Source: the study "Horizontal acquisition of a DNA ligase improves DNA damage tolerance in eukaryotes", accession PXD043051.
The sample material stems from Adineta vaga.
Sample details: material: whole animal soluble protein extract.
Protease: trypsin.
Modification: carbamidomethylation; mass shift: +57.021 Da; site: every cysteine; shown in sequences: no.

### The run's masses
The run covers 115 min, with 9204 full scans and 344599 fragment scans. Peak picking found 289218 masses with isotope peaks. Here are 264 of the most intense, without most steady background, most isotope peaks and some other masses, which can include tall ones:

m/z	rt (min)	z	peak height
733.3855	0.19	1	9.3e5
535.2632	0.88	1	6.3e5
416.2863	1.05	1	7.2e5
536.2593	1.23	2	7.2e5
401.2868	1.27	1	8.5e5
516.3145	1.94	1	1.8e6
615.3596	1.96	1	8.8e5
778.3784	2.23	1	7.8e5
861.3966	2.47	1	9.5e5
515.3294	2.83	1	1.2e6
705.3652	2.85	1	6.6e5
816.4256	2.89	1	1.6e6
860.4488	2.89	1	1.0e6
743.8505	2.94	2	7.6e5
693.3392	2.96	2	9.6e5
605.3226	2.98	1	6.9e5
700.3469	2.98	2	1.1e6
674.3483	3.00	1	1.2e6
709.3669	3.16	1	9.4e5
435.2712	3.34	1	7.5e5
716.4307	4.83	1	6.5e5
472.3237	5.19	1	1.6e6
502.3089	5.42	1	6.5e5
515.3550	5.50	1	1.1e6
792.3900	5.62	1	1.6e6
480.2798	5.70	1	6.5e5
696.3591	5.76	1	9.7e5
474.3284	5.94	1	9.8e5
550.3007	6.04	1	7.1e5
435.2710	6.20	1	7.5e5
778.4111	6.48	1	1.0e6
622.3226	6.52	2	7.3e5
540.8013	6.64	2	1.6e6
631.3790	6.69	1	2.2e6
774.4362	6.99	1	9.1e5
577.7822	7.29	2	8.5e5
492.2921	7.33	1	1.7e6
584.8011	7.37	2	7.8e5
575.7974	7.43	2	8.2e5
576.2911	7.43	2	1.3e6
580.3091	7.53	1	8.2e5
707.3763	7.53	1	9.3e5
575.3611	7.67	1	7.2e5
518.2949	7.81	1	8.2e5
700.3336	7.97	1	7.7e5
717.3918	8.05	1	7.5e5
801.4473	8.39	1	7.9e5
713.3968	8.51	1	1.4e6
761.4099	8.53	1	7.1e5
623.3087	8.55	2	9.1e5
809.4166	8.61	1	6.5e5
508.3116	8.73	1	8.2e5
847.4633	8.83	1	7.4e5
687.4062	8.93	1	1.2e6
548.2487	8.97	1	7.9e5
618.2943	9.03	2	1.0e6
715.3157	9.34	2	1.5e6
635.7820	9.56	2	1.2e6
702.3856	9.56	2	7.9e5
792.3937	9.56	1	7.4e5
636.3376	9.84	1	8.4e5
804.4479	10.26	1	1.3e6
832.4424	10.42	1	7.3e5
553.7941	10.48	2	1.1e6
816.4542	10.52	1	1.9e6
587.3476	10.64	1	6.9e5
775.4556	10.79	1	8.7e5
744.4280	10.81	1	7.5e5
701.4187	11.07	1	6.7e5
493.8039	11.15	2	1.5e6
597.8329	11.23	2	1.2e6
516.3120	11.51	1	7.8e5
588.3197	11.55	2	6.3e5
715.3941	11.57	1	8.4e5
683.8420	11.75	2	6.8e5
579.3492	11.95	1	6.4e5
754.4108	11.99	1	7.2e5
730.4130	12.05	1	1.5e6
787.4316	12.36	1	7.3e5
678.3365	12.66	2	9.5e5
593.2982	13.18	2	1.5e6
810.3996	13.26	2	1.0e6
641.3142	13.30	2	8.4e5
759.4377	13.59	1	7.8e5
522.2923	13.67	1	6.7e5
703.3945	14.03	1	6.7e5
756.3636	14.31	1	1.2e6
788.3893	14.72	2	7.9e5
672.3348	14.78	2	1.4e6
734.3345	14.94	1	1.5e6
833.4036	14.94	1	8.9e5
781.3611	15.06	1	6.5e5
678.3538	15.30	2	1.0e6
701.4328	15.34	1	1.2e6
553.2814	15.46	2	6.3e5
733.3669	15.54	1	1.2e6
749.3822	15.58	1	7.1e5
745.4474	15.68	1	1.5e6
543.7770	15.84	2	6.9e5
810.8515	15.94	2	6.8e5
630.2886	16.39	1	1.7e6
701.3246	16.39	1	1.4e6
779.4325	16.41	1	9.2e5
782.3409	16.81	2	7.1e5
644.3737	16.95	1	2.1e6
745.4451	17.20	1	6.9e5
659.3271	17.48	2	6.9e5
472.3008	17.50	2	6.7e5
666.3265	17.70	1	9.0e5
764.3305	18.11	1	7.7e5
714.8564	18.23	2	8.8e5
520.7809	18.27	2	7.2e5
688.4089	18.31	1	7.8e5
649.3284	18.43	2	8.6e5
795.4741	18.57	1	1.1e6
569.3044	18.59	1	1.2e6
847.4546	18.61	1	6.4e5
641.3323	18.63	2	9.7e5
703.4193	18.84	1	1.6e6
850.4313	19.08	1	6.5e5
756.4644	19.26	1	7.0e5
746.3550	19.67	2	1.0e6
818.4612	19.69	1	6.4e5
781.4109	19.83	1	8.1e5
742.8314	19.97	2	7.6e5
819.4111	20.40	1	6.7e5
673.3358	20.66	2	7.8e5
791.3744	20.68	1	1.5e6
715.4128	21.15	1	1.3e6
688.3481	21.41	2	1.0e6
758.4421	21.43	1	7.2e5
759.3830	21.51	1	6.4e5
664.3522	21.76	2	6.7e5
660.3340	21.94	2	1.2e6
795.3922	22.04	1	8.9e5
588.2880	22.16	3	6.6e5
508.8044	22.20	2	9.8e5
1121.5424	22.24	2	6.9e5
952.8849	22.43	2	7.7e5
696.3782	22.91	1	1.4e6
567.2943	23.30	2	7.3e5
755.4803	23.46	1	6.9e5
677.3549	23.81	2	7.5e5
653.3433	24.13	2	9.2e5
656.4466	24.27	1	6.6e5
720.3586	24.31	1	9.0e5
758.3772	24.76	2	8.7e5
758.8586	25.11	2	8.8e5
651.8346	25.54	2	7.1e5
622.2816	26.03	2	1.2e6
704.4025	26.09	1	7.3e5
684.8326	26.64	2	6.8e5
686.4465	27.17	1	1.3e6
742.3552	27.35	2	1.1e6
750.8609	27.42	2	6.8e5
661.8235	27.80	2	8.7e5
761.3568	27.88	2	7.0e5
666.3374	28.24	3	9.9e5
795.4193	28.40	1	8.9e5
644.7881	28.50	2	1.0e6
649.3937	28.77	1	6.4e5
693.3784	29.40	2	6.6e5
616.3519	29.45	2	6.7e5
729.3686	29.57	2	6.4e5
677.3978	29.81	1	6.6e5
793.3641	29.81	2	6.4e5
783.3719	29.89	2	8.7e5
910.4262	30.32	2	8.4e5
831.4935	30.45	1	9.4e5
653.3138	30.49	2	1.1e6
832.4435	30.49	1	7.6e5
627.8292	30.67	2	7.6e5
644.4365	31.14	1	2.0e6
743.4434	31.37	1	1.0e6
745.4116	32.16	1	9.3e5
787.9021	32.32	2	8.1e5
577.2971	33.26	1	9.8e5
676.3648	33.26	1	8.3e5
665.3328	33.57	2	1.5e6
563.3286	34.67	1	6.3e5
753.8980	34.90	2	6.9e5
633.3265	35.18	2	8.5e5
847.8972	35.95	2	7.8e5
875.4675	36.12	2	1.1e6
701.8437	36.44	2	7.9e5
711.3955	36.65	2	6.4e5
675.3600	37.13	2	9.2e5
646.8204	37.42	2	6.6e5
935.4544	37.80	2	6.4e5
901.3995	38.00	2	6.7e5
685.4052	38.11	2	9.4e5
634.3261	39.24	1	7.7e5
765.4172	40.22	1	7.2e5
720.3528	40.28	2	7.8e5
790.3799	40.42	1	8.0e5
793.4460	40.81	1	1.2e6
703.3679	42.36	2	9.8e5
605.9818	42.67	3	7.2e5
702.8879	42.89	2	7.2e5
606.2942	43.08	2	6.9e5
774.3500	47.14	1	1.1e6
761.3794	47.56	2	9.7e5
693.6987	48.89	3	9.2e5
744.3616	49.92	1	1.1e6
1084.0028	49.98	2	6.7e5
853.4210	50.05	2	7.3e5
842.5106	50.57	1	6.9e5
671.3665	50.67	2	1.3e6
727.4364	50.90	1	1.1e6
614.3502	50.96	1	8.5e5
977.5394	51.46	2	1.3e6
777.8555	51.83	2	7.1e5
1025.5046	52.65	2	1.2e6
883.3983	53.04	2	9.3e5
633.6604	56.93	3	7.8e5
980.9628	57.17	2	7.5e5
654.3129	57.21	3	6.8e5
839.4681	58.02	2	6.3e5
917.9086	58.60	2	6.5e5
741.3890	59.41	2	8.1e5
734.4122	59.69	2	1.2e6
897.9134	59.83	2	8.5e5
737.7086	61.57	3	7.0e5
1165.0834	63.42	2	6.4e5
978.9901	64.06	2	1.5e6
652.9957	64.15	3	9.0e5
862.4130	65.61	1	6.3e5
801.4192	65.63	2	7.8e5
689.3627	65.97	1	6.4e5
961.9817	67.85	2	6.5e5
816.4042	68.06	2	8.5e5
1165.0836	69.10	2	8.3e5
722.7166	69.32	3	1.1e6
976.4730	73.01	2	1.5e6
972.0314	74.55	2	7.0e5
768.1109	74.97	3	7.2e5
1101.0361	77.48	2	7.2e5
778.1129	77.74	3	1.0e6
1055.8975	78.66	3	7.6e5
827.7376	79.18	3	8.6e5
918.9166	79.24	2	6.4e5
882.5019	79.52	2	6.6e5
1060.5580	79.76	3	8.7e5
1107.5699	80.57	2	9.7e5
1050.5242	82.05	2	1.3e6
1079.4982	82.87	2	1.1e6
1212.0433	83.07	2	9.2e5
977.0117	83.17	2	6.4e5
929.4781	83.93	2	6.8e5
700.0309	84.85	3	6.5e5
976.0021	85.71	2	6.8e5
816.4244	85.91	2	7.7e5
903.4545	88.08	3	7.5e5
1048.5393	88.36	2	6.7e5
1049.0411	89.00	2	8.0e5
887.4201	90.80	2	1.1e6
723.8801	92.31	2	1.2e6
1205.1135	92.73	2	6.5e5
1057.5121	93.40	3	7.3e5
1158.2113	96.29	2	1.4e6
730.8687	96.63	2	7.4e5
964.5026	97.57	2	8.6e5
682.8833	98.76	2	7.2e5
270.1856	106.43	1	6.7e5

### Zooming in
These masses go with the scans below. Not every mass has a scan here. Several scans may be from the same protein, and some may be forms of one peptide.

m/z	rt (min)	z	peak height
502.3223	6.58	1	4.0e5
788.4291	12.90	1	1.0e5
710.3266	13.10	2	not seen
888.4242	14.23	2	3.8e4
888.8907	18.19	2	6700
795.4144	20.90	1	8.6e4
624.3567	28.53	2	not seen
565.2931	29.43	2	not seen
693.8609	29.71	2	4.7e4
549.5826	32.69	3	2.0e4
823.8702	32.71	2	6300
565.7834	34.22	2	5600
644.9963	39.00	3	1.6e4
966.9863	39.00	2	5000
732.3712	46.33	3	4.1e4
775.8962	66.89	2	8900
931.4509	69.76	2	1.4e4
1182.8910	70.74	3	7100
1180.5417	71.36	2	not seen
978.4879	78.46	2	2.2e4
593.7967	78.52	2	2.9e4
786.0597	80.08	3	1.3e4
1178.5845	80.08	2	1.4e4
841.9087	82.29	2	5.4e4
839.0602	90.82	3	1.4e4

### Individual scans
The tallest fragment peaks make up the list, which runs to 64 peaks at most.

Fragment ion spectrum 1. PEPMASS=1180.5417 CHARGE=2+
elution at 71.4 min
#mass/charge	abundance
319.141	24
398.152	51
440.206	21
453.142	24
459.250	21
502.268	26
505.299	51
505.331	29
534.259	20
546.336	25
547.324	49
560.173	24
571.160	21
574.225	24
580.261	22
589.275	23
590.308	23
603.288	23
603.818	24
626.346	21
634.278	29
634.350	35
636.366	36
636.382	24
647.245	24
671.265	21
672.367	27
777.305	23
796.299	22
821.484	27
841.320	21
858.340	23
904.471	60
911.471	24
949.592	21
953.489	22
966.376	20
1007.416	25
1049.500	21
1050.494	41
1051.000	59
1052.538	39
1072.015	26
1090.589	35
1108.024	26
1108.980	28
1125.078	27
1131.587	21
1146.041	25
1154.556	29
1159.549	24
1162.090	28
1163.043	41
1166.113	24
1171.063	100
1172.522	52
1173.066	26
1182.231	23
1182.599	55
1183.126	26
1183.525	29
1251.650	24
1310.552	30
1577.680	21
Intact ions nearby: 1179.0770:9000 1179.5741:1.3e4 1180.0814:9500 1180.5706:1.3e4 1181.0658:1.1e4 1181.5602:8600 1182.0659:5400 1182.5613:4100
Peak assignments:
y5: 505.299
y6 +E: 634.350
y9 +GNV: 904.471
y18 2+: 1050.494
b3 +MEH: 398.152
b5 +LC: 671.265
y18 2+ isotope: 1051.000
Suggested sequence: MEHLCEYFAKFGNVESATVK
Match confidence: long shot, 30%
From: RRM domain-containing protein (IZO911_LOCUS1937, A0A819APH1, Adineta steineri), if the peptide is right

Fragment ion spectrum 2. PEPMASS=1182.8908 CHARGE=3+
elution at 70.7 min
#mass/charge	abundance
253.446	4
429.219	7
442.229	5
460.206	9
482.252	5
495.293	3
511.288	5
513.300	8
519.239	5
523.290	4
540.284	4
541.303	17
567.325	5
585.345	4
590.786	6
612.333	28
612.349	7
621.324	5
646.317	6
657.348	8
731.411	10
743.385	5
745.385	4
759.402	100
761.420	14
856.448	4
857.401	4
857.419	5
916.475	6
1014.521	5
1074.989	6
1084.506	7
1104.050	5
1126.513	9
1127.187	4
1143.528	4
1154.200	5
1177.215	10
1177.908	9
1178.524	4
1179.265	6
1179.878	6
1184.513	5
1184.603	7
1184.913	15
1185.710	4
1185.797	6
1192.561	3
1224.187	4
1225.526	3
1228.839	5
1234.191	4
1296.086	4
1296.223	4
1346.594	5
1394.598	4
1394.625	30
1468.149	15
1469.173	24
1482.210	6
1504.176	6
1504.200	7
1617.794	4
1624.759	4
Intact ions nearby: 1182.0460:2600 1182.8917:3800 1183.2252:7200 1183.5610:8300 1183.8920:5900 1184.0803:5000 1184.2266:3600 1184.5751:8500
Peak assignments: -
Suggested sequence: no peptide assigned

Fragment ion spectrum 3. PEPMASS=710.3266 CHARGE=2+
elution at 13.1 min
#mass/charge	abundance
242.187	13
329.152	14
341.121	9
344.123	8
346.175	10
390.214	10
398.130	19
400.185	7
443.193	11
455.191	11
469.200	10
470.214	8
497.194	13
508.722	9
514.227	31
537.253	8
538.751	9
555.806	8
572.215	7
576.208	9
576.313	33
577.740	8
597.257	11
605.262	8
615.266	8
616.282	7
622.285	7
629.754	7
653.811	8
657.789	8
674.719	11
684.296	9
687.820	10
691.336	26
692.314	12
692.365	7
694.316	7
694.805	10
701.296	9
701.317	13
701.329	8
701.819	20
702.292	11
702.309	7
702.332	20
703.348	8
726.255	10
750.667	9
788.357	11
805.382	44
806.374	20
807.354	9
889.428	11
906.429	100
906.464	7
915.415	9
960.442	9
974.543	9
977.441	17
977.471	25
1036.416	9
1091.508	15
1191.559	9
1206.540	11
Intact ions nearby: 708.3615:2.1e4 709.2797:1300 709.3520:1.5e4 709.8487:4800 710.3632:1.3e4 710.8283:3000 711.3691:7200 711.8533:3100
Peak assignments:
y3 +NTR: 390.214
y5 +SV: 576.313
y6 +D: 691.336
y7 +N: 805.382
y8 +T: 906.429
y9 +A: 977.471
y10 +N: 1091.508
y11 +D: 1206.540
b4: 329.152
b5 +N: 443.193
b6 +A: 514.227
b7 +T: 615.266
y7-NH3: 788.357
y9-NH3: 960.442
y10-H2O 2+: 537.253
b6-NH3: 497.194
b7-H2O: 597.257
prec-H2O 2+: 701.317
prec-NH3 2+: 701.819
VDNA internal: 400.185
Suggested sequence: GGVDNATNDSVNTR
Match confidence: near certain, 99%
From: RRM domain-containing protein (IZO911_LOCUS1937, A0A819APH1, Adineta steineri)

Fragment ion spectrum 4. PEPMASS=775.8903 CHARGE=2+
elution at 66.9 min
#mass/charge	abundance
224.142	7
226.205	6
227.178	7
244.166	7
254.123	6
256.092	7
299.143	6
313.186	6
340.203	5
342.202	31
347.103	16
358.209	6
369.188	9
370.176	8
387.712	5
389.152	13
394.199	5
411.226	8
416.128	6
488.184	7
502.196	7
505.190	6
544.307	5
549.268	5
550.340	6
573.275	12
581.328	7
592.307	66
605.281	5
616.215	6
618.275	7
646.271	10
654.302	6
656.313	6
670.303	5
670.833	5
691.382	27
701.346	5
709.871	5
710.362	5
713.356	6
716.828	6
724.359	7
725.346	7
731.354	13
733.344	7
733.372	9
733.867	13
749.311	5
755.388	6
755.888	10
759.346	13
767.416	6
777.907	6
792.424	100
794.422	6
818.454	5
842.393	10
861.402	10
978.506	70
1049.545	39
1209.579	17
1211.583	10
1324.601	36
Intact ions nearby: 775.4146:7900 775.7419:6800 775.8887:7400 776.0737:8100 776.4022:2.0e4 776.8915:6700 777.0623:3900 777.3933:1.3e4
Peak assignments:
y2 +PK: 244.166
y3 +N: 358.209
y5 +SF: 592.307
y6 +V: 691.382
y7 +T: 792.424
y8 +W: 978.506
y9 +A: 1049.545
y10 +C: 1209.579
y10 2+: 605.281
y11 +D: 1324.601
b2 +II: 227.178
b3 +D: 342.202
b5 +CA: 573.275
b6 +W: 759.346
y7-H2O 2+: 387.712
y11-NH3 2+: 654.302
b7-H2O: 842.393
a6: 731.354
DCA internal: 347.103
IDC internal: 389.152
Suggested sequence: IIDCAWTVSFNPK
Match confidence: near certain, 99%
From: a variant or close relative of Methionine aminopeptidase 2 (JYZ213_LOCUS17772, A0A814J709, Adineta steineri)

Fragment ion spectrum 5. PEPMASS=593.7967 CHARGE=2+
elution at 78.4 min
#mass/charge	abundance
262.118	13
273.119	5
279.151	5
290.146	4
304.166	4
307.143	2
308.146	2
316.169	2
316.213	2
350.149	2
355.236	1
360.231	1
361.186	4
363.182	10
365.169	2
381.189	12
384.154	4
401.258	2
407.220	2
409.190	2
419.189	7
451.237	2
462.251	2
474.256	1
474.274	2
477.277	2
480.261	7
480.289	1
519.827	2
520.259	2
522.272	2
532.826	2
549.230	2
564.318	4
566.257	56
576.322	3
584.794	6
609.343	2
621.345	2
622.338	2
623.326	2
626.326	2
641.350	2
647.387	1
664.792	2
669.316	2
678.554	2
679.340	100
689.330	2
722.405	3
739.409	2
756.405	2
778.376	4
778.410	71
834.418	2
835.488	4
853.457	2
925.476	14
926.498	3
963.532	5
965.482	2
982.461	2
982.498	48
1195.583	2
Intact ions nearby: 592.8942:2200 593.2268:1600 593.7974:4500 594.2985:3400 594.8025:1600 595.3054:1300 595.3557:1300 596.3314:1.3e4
Peak assignments:
y2 +DR: 290.146
y3 +E: 419.189
y4 +F: 566.257
y5 +L: 679.340
y6 +V: 778.410
y7 +F: 925.476
y8 +G: 982.498
b3 +GFG: 262.118
b4 +F: 409.190
b6 +VL: 621.345
y2-NH3: 273.119
y4-NH3: 549.230
y8-NH3: 965.482
a4: 381.189
prec-H2O 2+: 584.794
GFV internal: 304.166
FVL internal: 360.231
FGFV internal: 451.237
Suggested sequence: GFGFVLFEDR
Match confidence: near certain, 99%
From: RRM domain-containing protein (IZO911_LOCUS1937, A0A819APH1, Adineta steineri)

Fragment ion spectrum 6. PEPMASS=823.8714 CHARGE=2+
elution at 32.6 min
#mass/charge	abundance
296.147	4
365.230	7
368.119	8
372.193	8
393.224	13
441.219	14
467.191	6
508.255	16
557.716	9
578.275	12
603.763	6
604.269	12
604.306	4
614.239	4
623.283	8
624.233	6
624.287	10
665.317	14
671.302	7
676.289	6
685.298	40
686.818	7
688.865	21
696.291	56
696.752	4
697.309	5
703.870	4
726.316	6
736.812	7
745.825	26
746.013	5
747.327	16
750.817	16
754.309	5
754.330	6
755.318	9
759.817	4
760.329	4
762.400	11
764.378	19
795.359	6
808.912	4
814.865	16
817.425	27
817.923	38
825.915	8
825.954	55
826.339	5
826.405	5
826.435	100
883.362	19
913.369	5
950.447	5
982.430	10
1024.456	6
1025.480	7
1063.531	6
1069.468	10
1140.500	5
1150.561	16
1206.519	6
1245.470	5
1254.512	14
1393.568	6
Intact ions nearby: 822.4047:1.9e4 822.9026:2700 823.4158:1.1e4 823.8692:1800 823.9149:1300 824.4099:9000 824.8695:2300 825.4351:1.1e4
Peak assignments:
y3 +YMK: 441.219
y4 +H: 578.275
y5 +S: 665.317
y6 +V: 764.378
y8 +ME: 1024.456
y10 +DD: 1254.512
y11 2+ +H: 696.291
y12 2+ +V: 745.825
y13 2+ +V: 795.359
b4: 393.224
b5 +D: 508.255
b6 +D: 623.283
b8 +ME: 883.362
b9 +V: 982.430
b10 +S: 1069.468
b11 +H: 1206.519
b11 2+: 603.763
b12 2+ +Y: 685.298
b13 2+ +M: 750.817
y12-H2O 2+: 736.812
b12-H2O 2+: 676.289
a4: 365.230
prec-H2O 2+: 814.865
HDD internal: 368.119
VHDD internal: 467.191
Suggested sequence: GVVHDDMEVSHYMK
Match confidence: near certain, 99%
From: Methionine aminopeptidase 2 (JYZ213_LOCUS17772, A0A814J709, Adineta steineri)

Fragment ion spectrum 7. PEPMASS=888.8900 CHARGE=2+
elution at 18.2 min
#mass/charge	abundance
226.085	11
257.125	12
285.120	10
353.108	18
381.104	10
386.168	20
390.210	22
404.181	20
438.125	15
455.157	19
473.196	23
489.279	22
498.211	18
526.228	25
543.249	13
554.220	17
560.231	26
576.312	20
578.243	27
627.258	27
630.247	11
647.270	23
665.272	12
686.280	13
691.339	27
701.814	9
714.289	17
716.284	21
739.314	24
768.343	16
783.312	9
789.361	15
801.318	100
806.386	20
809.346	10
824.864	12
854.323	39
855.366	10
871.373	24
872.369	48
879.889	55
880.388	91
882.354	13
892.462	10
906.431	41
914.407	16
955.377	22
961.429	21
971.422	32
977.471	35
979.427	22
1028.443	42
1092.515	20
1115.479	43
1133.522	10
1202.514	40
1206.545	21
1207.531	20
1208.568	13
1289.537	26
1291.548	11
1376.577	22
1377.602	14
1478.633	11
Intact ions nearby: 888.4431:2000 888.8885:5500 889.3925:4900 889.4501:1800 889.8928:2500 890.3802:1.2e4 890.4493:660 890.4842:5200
Against scan 3, the neutral mass is about 357.13 Da heavier. The peaks in common include that scan's y3, y5, y6, y8, y9 and y11. Moved by the same mass: scan 3's b4 to 686.280 (b7 here).
Peak assignments:
y3 +NTR: 390.210
y4 +V: 489.279
y5 +S: 576.312
y6 +D: 691.339
y8 +TN: 906.431
y9 +A: 977.471
y11 +DN: 1206.545
y16 2+: 824.864
b7: 686.280
y14-NH3 2+: 701.814
b2-NH3: 226.085
b5-NH3: 455.157
b6-NH3: 554.220
b9-NH3: 854.323
b10-NH3: 955.377
prec-H2O 2+: 879.889
prec-NH3 2+: 880.388
GVDN internal: 386.168
Suggested sequence: QNN[+0.9840]GGVDNATNDSVNTR
Match confidence: very likely, 90%
Lower-ranked matches: QN[+0.9840]NGGVDNATNDSVNTR (long shot, 5%)
Positional isomers that this scan does not fully resolve.
From: RRM domain-containing protein (IZO911_LOCUS1937, A0A819APH1, Adineta steineri)

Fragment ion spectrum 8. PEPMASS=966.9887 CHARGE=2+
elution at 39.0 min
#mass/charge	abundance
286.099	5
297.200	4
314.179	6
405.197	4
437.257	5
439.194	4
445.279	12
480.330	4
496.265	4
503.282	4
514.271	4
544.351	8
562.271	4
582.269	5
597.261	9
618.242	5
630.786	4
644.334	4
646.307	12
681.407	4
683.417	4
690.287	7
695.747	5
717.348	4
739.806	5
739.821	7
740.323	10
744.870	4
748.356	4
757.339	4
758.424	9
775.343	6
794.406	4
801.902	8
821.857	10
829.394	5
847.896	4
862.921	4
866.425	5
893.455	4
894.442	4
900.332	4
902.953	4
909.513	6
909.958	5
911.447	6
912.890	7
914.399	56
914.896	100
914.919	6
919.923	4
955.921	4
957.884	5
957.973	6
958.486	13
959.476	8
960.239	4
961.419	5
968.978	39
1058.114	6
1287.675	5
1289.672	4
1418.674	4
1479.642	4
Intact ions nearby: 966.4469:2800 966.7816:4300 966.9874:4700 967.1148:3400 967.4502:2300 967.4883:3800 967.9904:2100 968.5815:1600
Peak assignments:
y4: 445.279
y5 +V: 544.351
y6 +H: 681.407
y8 +DL: 909.513
y11 +YSQ: 1287.675
b6: 646.307
prec-NH3 2+: 958.486
Suggested sequence: DSTDKVYSQDLHVIQGK
Match confidence: very likely, 90%
From: RRM domain-containing protein (IZO911_LOCUS1937, A0A819APH1, Adineta steineri)

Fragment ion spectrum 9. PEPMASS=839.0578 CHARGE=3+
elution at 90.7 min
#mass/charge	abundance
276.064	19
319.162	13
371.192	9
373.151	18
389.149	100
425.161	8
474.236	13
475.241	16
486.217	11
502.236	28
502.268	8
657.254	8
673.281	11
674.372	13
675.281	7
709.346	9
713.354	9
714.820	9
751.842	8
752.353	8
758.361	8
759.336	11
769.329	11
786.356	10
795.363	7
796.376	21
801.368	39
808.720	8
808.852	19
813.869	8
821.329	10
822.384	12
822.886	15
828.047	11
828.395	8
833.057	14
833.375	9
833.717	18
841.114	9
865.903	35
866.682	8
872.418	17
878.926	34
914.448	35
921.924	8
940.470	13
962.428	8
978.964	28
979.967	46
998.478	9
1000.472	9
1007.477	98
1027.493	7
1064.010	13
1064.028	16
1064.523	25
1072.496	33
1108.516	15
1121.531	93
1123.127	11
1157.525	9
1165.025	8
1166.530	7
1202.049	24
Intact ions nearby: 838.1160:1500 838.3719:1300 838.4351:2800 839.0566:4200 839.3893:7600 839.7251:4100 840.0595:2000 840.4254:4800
Peak assignments:
y3 +DGK: 319.162
y6 +IEL: 674.372
y8 +HE: 940.470
y13 2+: 758.361
y14 2+ +Q: 822.384
y15 2+ +I: 878.926
y16 2+ +A: 914.448
y17 2+ +E: 978.964
y18 2+ +G: 1007.477
y19 2+ +I: 1064.010
y20 2+ +D: 1121.531
y21 3+ +C: 801.368
b3 +LCD: 389.149
b4 +I: 502.236
b7 +GEA: 759.336
b8 +I: 872.418
b9 +Q: 1000.472
y14-NH3 2+: 813.869
y18-H2O 2+: 998.478
a4: 474.236
prec-H2O 3+: 833.057
CD internal: 276.064
IQE internal: 371.192
y14 2+ isotope: 822.886
Suggested sequence: LCDIGEAIQEVMESHEIELDGK
Match confidence: near certain, 99%
From: Methionine aminopeptidase 2 (JYZ213_LOCUS17772, A0A814J709, Adineta steineri)

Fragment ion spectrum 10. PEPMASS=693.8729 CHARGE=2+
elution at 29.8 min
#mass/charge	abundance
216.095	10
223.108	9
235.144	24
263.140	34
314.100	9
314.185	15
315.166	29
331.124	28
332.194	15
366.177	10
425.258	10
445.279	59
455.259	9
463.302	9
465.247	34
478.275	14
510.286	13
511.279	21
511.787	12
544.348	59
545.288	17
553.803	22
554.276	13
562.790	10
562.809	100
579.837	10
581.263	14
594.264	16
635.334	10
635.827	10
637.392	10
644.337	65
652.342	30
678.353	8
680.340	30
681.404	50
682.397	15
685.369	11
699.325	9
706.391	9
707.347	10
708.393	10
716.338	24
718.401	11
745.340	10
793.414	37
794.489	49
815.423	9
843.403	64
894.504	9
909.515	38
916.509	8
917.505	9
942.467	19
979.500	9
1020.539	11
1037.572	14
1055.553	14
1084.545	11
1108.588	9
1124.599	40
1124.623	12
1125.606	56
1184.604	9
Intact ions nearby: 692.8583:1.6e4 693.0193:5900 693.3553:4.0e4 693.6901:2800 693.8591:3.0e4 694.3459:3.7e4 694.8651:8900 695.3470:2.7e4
Relative to scan 8, the neutral mass is about 546.23 Da lighter. The peaks in common include scan 8's y4, y5, y6 and y8.
Peak assignments:
y3 +QGK: 332.194
y4 +I: 445.279
y5 +V: 544.348
y6 +H: 681.404
y7 +L: 794.489
y8 +D: 909.515
y8 2+: 455.259
y9 +Q: 1037.572
y10 +S: 1124.599
y10 2+: 562.809
y11 2+ +Y: 644.337
b2 +VY: 263.140
b7: 843.403
b8 +V: 942.467
b9 +I: 1055.553
y3-H2O: 314.185
y3-NH3: 315.166
y9-NH3: 1020.539
y9-H2O 2+: 510.286
y10-H2O 2+: 553.803
y11-H2O 2+: 635.334
y11-NH3 2+: 635.827
a2: 235.144
prec-NH3 2+: 685.369
SQD internal: 331.124
DLH internal: 366.177
LHVI internal: 463.302
DLHV internal: 465.247
HVIQ internal: 478.275
Suggested sequence: VYSQDLHVIQGK
Match confidence: near certain, 99%
From: RRM domain-containing protein (IZO911_LOCUS1937, A0A819APH1, Adineta steineri)

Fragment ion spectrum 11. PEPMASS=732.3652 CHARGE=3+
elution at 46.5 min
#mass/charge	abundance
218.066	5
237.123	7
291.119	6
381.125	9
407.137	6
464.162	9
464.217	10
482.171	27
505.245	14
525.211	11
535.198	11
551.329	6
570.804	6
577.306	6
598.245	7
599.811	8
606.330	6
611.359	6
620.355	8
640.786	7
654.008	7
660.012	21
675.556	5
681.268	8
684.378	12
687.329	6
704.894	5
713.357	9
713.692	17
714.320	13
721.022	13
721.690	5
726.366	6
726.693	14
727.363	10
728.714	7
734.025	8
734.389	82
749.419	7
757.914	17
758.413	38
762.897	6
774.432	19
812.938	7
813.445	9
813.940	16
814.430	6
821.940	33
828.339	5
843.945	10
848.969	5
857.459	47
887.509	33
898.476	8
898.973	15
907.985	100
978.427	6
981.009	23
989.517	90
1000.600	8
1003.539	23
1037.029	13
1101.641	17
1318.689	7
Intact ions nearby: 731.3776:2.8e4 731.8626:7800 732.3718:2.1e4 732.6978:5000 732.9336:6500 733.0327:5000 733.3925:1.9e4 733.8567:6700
Peak assignments:
y4: 505.245
y6 +LR: 774.432
y7 +I: 887.509
y8 +I: 1000.600
y9 +T: 1101.641
y9 2+: 551.329
y11 2+ +EH: 684.378
y12 2+ +F: 757.914
y13 2+ +Q: 821.940
y14 2+ +A: 857.459
y15 2+ +T: 907.985
y16 2+ +Y: 989.517
y16 3+: 660.012
y17 3+ +C: 713.357
b3 +GCY: 381.125
b4 +T: 482.171
b6 +AQ: 681.268
b7 +F: 828.339
b10 2+ +EHT: 598.245
y13-H2O 2+: 812.938
y15-H2O 2+: 898.973
y16-NH3 2+: 981.009
b4-H2O: 464.162
b5-H2O: 535.198
prec-H2O 3+: 726.366
prec-NH3 3+: 726.693
YTAQ internal: 464.217
y17 3+ isotope: 713.692
y13-H2O 2+ isotope: 813.445
y13-H2O 2+ 2nd isotope: 813.940
Suggested sequence: GCYTAQFEHTIILRPTCK
Match confidence: near certain, 99%
From: Methionine aminopeptidase 2 (JYZ213_LOCUS17772, A0A814J709, Adineta steineri)

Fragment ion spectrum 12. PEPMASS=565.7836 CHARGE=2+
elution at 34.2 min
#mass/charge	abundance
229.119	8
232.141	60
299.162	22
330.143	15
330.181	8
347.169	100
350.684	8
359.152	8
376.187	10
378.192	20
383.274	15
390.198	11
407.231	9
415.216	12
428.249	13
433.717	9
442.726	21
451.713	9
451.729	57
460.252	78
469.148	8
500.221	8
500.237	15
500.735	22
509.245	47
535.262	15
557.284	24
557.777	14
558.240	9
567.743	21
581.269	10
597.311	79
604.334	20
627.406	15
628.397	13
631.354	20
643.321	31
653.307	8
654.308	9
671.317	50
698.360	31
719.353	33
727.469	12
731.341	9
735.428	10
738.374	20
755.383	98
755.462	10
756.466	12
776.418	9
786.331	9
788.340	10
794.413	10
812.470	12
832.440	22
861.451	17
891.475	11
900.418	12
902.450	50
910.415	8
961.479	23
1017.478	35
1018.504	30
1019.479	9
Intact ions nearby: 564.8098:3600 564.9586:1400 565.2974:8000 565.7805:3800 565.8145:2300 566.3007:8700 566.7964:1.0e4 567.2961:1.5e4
Peak assignments:
y2 +GR: 232.141
y3 +N[+0.9840]: 347.169
y4 +I: 460.252
y5 +H: 597.311
y5 2+: 299.162
y6 +T: 698.360
y7 +G: 755.383
y7 2+: 378.192
y8 +F: 902.450
y8 2+: 451.729
y9 +D: 1017.478
y9 2+: 509.245
b2 +ID: 229.119
b3 +F: 376.187
b6 +GTH: 671.317
y3-NH3: 330.143
y8-H2O 2+: 442.726
y9-H2O 2+: 500.237
y9-NH3 2+: 500.735
b6-H2O: 653.307
a6: 643.321
Suggested sequence: IDFGTHIN[+0.9840]GR
Match confidence: near certain, 98%
From: Methionine aminopeptidase 2 (JYZ213_LOCUS17772, A0A814J709, Adineta steineri)

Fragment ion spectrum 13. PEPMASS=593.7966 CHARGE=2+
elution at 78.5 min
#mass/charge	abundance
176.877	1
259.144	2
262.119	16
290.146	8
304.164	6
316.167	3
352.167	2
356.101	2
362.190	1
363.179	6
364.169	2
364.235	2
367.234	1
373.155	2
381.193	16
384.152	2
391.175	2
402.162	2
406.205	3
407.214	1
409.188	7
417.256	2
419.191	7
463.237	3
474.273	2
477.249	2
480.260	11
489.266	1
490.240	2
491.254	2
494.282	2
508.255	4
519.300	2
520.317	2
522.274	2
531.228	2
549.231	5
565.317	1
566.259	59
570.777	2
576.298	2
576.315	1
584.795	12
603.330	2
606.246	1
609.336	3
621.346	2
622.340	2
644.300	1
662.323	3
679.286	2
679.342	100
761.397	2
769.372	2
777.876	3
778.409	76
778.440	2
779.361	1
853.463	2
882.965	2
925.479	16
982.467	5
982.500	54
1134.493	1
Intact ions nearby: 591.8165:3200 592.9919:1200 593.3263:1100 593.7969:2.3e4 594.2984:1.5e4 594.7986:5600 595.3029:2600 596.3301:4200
Same precursor as scan 5 and at about the same time. Shared peaks include scan 5's b6, y2, y3, y4, y5, y6, y7 and y8.
Peak assignments:
y2 +DR: 290.146
y3 +E: 419.191
y4 +F: 566.259
y5 +L: 679.342
y6 +V: 778.409
y7 +F: 925.479
y8 +G: 982.500
b3 +GFG: 262.119
b4 +F: 409.188
b5 +V: 508.255
b6 +L: 621.346
y3-NH3: 402.162
y4-NH3: 549.231
y6-NH3 2+: 381.193
b4-H2O: 391.175
b5-H2O: 490.240
b6-H2O: 603.330
a5: 480.260
prec-H2O 2+: 584.795
GFV internal: 304.164
FGF internal: 352.167
Suggested sequence: GFGFVLFEDR
Match confidence: near certain, 99%
From: RRM domain-containing protein (IZO911_LOCUS1937, A0A819APH1, Adineta steineri)

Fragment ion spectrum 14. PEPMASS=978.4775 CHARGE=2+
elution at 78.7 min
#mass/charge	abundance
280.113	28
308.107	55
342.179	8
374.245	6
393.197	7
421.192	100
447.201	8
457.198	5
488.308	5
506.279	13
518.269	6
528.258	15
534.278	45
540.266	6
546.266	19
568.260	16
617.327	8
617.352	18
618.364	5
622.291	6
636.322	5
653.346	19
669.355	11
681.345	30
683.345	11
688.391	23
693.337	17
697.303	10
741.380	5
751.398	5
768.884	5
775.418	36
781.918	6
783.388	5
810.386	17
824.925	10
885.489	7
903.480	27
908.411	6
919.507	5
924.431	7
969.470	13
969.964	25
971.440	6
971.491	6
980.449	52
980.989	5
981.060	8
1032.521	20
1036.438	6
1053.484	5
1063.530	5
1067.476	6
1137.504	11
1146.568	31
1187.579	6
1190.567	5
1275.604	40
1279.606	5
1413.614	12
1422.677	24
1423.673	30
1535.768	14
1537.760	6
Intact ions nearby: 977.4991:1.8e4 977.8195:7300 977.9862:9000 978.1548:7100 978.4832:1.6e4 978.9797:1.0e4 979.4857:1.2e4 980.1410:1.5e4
Peak assignments:
y4: 488.308
y5 +E: 617.352
y6 +A: 688.391
y7 +S: 775.418
y8 +Q: 903.480
y9 +E: 1032.521
y10 +N: 1146.568
y11 +E: 1275.604
y12 +F: 1422.677
y13 +L: 1535.768
y14 2+ +I: 824.925
b2 +CF: 308.107
b3 +I: 421.192
b4 +L: 534.278
b5 +F: 681.345
b6 +E: 810.386
b7 +N: 924.431
b8 +E: 1053.484
b8-NH3: 1036.438
a2: 280.113
a3: 393.197
a4: 506.279
a5: 653.346
prec-H2O 2+: 969.470
prec-NH3 2+: 969.964
FIL internal: 374.245
y12 isotope: 1423.673
Suggested sequence: CFILFENEQSAEEVLK
Match confidence: near certain, 99%
From: RRM domain-containing protein (IZO911_LOCUS1937, A0A819APH1, Adineta steineri)

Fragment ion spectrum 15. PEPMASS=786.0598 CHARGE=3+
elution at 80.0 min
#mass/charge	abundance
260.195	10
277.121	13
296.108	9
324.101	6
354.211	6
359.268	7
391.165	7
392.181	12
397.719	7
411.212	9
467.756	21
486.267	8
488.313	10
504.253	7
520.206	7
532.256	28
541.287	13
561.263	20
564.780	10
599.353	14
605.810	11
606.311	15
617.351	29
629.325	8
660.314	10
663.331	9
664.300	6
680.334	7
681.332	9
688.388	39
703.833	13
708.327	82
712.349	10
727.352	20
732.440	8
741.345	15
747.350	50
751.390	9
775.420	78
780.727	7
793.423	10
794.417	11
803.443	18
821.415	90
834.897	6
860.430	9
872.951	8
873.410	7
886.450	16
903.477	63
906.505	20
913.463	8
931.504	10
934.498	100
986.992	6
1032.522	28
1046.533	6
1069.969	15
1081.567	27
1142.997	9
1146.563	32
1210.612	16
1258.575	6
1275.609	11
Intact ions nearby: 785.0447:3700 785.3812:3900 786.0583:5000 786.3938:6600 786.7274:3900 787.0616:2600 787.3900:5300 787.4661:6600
Compared with scan 14, the neutral mass is about 400.22 Da heavier. Recurring here: scan 14's y4, y5, y6, y7, y8, y9, y10 and y11. Shifted by that mass: scan 14's b2 to 708.327 (b5 here), b3 to 821.415 (b6 here), b4 to 934.498 (b7 here), b5 to 1081.567 (b8 here), b6 to 1210.612 (b9 here).
Peak assignments:
y2 +LK: 260.195
y3 +V: 359.268
y4 +E: 488.313
y5 +E: 617.351
y6 +A: 688.388
y7 +S: 775.420
y8 +Q: 903.477
y9 +E: 1032.522
y10 +N: 1146.563
y11 +E: 1275.609
b4: 561.263
b5 +F: 708.327
b6 +I: 821.415
b6 2+: 411.212
b7 +L: 934.498
b7 2+: 467.756
b8 +F: 1081.567
b8 2+: 541.287
b9 +E: 1210.612
b9 2+: 605.810
b11 2+ +NE: 727.352
b13 2+ +QS: 834.897
y8-NH3: 886.450
y10-H2O 2+: 564.780
y11-NH3: 1258.575
a5: 680.334
a6: 793.423
a7: 906.505
FE internal: 277.121
FEN internal: 391.165
FENE internal: 520.206
b9 2+ isotope: 606.311
Suggested sequence: RPFCFILFENEQSAEEVLK
Match confidence: near certain, 99%
From: RRM domain-containing protein (IZO911_LOCUS1937, A0A819APH1, Adineta steineri)

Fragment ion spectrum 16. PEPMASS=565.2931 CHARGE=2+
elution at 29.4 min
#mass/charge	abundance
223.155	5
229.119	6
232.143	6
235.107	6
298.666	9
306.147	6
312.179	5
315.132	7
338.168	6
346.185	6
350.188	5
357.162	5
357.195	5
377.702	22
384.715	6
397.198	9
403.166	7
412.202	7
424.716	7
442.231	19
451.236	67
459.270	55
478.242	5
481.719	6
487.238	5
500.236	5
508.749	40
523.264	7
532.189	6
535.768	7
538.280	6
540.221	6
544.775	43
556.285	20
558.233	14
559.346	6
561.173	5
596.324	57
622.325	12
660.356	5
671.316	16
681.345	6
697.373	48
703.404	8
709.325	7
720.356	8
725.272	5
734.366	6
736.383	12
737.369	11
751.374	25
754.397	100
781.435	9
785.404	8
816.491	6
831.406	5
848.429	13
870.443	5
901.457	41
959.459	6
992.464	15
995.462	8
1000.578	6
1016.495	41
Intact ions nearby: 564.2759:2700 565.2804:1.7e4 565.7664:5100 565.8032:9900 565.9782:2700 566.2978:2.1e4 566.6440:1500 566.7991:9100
Relative to scan 12, this peptide measures about 0.98 Da lighter. The peaks in common include scan 12's b2, b6 and y2. Shifted by that mass, divided by the ion's charge: scan 12's y3 to 346.185, y4 to 459.270, y5 to 596.324, y5 2+ to 298.666, y6 to 697.373.
Peak assignments:
y2 +GR: 232.143
y3 +N: 346.185
y4 +I: 459.270
y5 +H: 596.324
y5 2+: 298.666
y6 +T: 697.373
y7 +G: 754.397
y7 2+: 377.702
y8 +F: 901.457
y8 2+: 451.236
y9 +D: 1016.495
y9 2+: 508.749
b2 +ID: 229.119
b6: 671.316
b9 2+ +ING: 478.242
y7-H2O: 736.383
y7-NH3: 737.369
y8-H2O 2+: 442.231
y9-NH3 2+: 500.236
prec-H2O 2+: 556.285
FGT internal: 306.147
Suggested sequence: IDFGTHINGR
Match confidence: near certain, 99%
From: Methionine aminopeptidase 2 (JYZ213_LOCUS17772, A0A814J709, Adineta steineri)

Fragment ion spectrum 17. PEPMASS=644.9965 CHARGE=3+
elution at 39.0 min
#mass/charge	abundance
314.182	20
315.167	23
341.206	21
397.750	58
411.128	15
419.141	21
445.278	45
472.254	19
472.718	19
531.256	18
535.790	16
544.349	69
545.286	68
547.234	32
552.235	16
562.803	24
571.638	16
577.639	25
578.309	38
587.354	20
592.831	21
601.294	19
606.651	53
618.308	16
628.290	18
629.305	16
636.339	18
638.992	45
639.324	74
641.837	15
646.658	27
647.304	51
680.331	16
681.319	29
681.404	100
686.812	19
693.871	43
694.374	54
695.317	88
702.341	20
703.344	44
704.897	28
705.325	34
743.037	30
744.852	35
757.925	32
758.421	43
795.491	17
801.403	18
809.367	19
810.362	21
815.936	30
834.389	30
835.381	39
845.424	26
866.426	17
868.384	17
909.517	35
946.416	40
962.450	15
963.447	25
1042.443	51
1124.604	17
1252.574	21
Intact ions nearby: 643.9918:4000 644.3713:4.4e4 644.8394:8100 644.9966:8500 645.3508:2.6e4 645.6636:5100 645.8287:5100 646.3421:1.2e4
Same neutral mass as scan 8, at another charge and at about the same time. Recurring here: that scan's y4, y5, y6 and y8.
Peak assignments:
y4: 445.278
y5 +V: 544.349
y6 +H: 681.404
y6 2+: 341.206
y7 2+ +L: 397.750
y8 +D: 909.517
y10 +SQ: 1124.604
y10 2+: 562.803
y12 2+ +VY: 693.871
y13 2+ +K: 757.925
y15 3+ +TD: 577.639
y16 3+ +S: 606.651
b4: 419.141
b5 +K: 547.234
b7 +VY: 809.367
b11: 1252.574
b12 2+ +H: 695.317
b13 2+ +V: 744.852
b14 2+ +I: 801.403
y3-H2O: 314.182
y3-NH3: 315.167
b6-H2O: 628.290
b12-NH3 2+: 686.812
prec-H2O 3+: 638.992
prec-NH3 3+: 639.324
y12 2+ isotope: 694.374
y13 2+ isotope: 758.421
Suggested sequence: DSTDKVYSQDLHVIQGK
Match confidence: near certain, 99%
From: RRM domain-containing protein (IZO911_LOCUS1937, A0A819APH1, Adineta steineri)

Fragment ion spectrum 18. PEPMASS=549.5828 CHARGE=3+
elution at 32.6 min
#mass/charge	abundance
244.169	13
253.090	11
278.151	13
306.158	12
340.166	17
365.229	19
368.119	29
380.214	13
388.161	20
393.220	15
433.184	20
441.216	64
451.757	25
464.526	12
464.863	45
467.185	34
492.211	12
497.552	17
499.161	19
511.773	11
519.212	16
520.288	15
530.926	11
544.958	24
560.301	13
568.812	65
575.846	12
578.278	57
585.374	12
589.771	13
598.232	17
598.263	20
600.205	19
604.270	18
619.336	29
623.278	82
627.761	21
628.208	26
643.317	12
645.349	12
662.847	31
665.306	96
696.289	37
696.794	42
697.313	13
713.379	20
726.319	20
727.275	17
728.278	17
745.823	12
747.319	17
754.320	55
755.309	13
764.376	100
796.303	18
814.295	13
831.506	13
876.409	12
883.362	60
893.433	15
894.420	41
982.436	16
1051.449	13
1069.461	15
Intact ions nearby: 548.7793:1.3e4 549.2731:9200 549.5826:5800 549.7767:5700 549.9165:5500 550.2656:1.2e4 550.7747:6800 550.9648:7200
Same neutral mass as scan 6, in a different charge state and at about the same time. The peaks in common include that scan's b9, b10, y3, y4, y5, y6, y11 2+ and y12 2+.
Peak assignments:
y2 +MK: 278.151
y3 +Y: 441.216
y4 +H: 578.278
y5 +S: 665.306
y6 +V: 764.376
y10 2+: 627.761
y11 2+ +H: 696.289
y11 3+: 464.526
y12 2+ +V: 745.823
y12 3+: 497.552
b4: 393.220
b6 +DD: 623.278
b7 +M: 754.320
b8 +E: 883.362
b9 +V: 982.436
b10 +S: 1069.461
b8-H2O 2+: 433.184
b10-H2O: 1051.449
a4: 365.229
a7: 726.319
HDD internal: 368.119
SHY internal: 388.161
VHDD internal: 467.185
HDDM internal: 499.161
y11 2+ isotope: 696.794
Suggested sequence: GVVHDDMEVSHYMK
Match confidence: near certain, 99%
From: Methionine aminopeptidase 2 (JYZ213_LOCUS17772, A0A814J709, Adineta steineri)

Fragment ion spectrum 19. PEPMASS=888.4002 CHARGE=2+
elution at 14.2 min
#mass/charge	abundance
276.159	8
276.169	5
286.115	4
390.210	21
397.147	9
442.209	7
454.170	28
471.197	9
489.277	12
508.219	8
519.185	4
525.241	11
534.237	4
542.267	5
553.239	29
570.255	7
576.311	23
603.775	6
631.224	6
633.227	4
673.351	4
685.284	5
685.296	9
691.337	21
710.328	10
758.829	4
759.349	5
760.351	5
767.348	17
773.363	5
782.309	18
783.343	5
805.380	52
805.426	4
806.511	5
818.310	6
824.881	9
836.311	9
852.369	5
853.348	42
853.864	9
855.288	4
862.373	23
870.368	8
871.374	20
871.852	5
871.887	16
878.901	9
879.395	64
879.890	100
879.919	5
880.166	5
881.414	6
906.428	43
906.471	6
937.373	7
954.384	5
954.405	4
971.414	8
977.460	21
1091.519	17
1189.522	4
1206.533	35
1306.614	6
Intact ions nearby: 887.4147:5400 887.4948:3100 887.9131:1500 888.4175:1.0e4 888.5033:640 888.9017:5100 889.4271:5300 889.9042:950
Relative to scan 7, the neutral mass is about 0.98 Da lighter. Recurring here: scan 7's y3, y4, y5, y6, y8, y9 and y11.
Peak assignments:
y2 +TR: 276.169
y3 +N: 390.210
y4 +V: 489.277
y5 +S: 576.311
y6 +D: 691.337
y7 +N: 805.380
y8 +T: 906.428
y9 +A: 977.460
y10 +N: 1091.519
y11 +D: 1206.533
y11 2+: 603.775
y14 2+ +GGV: 710.328
y15 2+ +N: 767.348
b5: 471.197
b6 +V: 570.255
b7 +D: 685.284
b9 +NA: 870.368
b10 +T: 971.414
y11-NH3: 1189.522
y15-NH3 2+: 758.829
b4-NH3: 397.147
b5-NH3: 454.170
b6-NH3: 553.239
b8-NH3: 782.309
b9-H2O: 852.369
b9-NH3: 853.348
b10-NH3: 954.384
a6: 542.267
prec-H2O 2+: 879.395
prec-NH3 2+: 879.890
NNG internal: 286.115
Suggested sequence: QNNGGVDNATNDSVNTR
Match confidence: near certain, 99%
From: RRM domain-containing protein (IZO911_LOCUS1937, A0A819APH1, Adineta steineri)

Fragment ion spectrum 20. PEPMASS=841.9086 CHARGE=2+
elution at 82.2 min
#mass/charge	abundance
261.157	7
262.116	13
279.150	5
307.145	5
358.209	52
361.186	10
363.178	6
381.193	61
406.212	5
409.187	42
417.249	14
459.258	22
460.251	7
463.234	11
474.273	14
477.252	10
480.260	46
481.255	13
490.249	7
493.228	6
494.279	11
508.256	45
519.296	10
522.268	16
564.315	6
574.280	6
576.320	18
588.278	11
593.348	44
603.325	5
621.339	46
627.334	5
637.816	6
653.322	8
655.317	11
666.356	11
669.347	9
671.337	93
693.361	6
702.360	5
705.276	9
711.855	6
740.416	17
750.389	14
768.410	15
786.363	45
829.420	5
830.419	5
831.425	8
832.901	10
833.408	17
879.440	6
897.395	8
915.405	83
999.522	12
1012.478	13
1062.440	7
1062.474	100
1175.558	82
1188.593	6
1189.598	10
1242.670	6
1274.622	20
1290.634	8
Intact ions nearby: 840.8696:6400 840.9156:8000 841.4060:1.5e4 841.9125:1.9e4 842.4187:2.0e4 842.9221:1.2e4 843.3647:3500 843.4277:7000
Peak assignments:
y2 +NK: 261.157
y3 +P: 358.209
y4 +T: 459.258
y5 +D: 574.280
y6 +P: 671.337
y7 +D: 786.363
y8 +E: 915.405
y9 +F: 1062.474
y10 +L: 1175.558
y10 2+: 588.278
y11 +V: 1274.622
y11 2+: 637.816
b3 +GFG: 262.116
b4 +F: 409.187
b5 +V: 508.256
b6 +L: 621.339
b7 +F: 768.410
b9 +ED: 1012.478
y6-H2O: 653.322
y8-H2O: 897.395
b5-H2O: 490.249
b6-H2O: 603.325
b8-H2O: 879.440
a4: 381.193
a5: 480.260
a6: 593.348
a7: 740.416
prec-H2O 2+: 832.901
GFVL internal: 417.249
prec-H2O 2+ isotope: 833.408
Suggested sequence: GFGFVLFEDPDTPNK
Match confidence: near certain, 99%
From: a variant or close relative of RRM domain-containing protein (IZO911_LOCUS1937, A0A819APH1, Adineta steineri)

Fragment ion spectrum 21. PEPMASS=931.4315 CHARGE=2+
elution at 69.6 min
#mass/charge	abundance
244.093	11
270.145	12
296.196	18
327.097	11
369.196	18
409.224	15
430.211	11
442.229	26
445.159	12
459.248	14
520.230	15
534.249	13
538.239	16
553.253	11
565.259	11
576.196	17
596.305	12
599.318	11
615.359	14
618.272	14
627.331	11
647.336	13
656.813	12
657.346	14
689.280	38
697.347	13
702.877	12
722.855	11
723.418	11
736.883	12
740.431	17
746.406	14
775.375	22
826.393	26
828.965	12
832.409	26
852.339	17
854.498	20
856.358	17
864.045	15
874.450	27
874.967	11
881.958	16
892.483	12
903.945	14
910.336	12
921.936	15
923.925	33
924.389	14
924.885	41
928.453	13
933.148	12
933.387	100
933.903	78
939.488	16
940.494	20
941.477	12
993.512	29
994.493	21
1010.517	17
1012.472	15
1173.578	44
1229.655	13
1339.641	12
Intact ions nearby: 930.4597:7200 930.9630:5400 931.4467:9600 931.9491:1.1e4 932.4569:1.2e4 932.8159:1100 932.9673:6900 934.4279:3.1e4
Peak assignments:
y6: 596.305
y7 +T: 697.347
y8 +E: 826.393
y9 +I: 939.488
y10 +A: 1010.517
y11 +Y: 1173.578
b5: 576.196
b6 +I: 689.280
b7 +Y: 852.339
Suggested sequence: MEEGEIYAIETFGSTGK
Match confidence: very likely, 90%
From: Methionine aminopeptidase 2 (JYZ213_LOCUS17772, A0A814J709, Adineta steineri)

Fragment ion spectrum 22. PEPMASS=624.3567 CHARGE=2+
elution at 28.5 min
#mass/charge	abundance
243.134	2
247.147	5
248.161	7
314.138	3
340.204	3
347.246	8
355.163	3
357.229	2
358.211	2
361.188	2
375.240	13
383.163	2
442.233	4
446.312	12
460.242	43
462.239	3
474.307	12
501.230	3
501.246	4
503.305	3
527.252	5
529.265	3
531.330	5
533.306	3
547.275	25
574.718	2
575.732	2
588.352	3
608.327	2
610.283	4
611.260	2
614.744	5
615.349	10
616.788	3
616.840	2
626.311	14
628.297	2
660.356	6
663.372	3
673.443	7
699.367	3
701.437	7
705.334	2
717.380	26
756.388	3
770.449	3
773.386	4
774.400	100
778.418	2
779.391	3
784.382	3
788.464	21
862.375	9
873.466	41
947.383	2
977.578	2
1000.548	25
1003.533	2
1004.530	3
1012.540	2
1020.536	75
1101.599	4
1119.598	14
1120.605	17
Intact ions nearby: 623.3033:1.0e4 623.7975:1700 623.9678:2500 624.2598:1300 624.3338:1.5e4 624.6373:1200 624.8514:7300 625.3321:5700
Peak assignments:
y2 +TK: 248.161
y4 +PD: 460.242
y5 +S: 547.275
y6 +L: 660.356
y7 +G: 717.380
y8 +G: 774.400
y9 +V: 873.466
y10 +F: 1020.536
y11 +V: 1119.598
b3 +KVF: 375.240
b4 +V: 474.307
b5 +G: 531.330
b6 +G: 588.352
b7 +L: 701.437
b8 +S: 788.464
b10 +PD: 1000.548
b11 +T: 1101.599
y4-H2O: 442.233
y5-H2O: 529.265
y7-H2O: 699.367
y8-H2O: 756.388
b3-H2O: 357.229
b3-NH3: 358.211
b8-H2O: 770.449
a3: 347.246
a4: 446.312
a7: 673.443
prec-H2O 2+: 615.349
PDT internal: 314.138
FVGG internal: 361.188
y11 isotope: 1120.605
Suggested sequence: KVFVGGLSPDTK
Match confidence: near certain, 99%
From: RRM domain-containing protein (IZO911_LOCUS1937, A0A819APH1, Adineta steineri)

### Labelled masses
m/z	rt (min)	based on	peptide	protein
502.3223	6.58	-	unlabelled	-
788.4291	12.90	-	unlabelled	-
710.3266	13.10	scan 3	GGVDNATNDSVNTR	RRM domain-containing protein (A0A819APH1)
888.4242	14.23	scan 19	QNNGGVDNATNDSVNTR	RRM domain-containing protein (A0A819APH1)
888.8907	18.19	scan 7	QNN[+0.9840]GGVDNATNDSVNTR (site uncertain)	RRM domain-containing protein (A0A819APH1)
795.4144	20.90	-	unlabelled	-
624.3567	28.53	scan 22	KVFVGGLSPDTK	RRM domain-containing protein (A0A819APH1)
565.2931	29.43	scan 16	IDFGTHINGR	Methionine aminopeptidase 2 (A0A814J709)
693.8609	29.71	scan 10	VYSQDLHVIQGK	RRM domain-containing protein (A0A819APH1)
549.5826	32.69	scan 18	GVVHDDMEVSHYMK	Methionine aminopeptidase 2 (A0A814J709)
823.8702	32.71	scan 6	GVVHDDMEVSHYMK	Methionine aminopeptidase 2 (A0A814J709)
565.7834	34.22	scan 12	IDFGTHIN[+0.9840]GR	Methionine aminopeptidase 2 (A0A814J709)
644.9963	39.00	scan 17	DSTDKVYSQDLHVIQGK	RRM domain-containing protein (A0A819APH1)
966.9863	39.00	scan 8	DSTDKVYSQDLHVIQGK	RRM domain-containing protein (A0A819APH1)
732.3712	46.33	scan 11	GCYTAQFEHTIILRPTCK	Methionine aminopeptidase 2 (A0A814J709)
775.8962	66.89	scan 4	IIDCAWTVSFNPK	a variant or close relative of Methionine aminopeptidase 2 (A0A814J709)
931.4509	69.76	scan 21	MEEGEIYAIETFGSTGK	Methionine aminopeptidase 2 (A0A814J709)
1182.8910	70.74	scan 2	unlabelled	-
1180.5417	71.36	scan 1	MEHLCEYFAKFGNVESATVK (only a guess)	RRM domain-containing protein (A0A819APH1), if the peptide is right
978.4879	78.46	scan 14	CFILFENEQSAEEVLK	RRM domain-containing protein (A0A819APH1)
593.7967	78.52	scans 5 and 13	GFGFVLFEDR	RRM domain-containing protein (A0A819APH1)
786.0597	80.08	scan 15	RPFCFILFENEQSAEEVLK	RRM domain-containing protein (A0A819APH1)
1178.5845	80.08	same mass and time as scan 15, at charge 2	RPFCFILFENEQSAEEVLK	RRM domain-containing protein (A0A819APH1)
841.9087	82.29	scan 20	GFGFVLFEDPDTPNK	a variant or close relative of RRM domain-containing protein (A0A819APH1)
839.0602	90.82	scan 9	LCDIGEAIQEVMESHEIELDGK	Methionine aminopeptidase 2 (A0A814J709)

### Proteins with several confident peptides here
- Scans 3, 5, 7, 8, 10, 13, 14, 15, 17, 19, 20 and 22: 9 peptides of RRM domain-containing protein (IZO911_LOCUS1937, A0A819APH1, Adineta steineri) or of its close relatives. Scan 1 may belong here too.
- Scans 4, 6, 9, 11, 12, 16, 18 and 21: 6 peptides of Methionine aminopeptidase 2 (JYZ213_LOCUS17772, A0A814J709, Adineta steineri) or of its close relatives.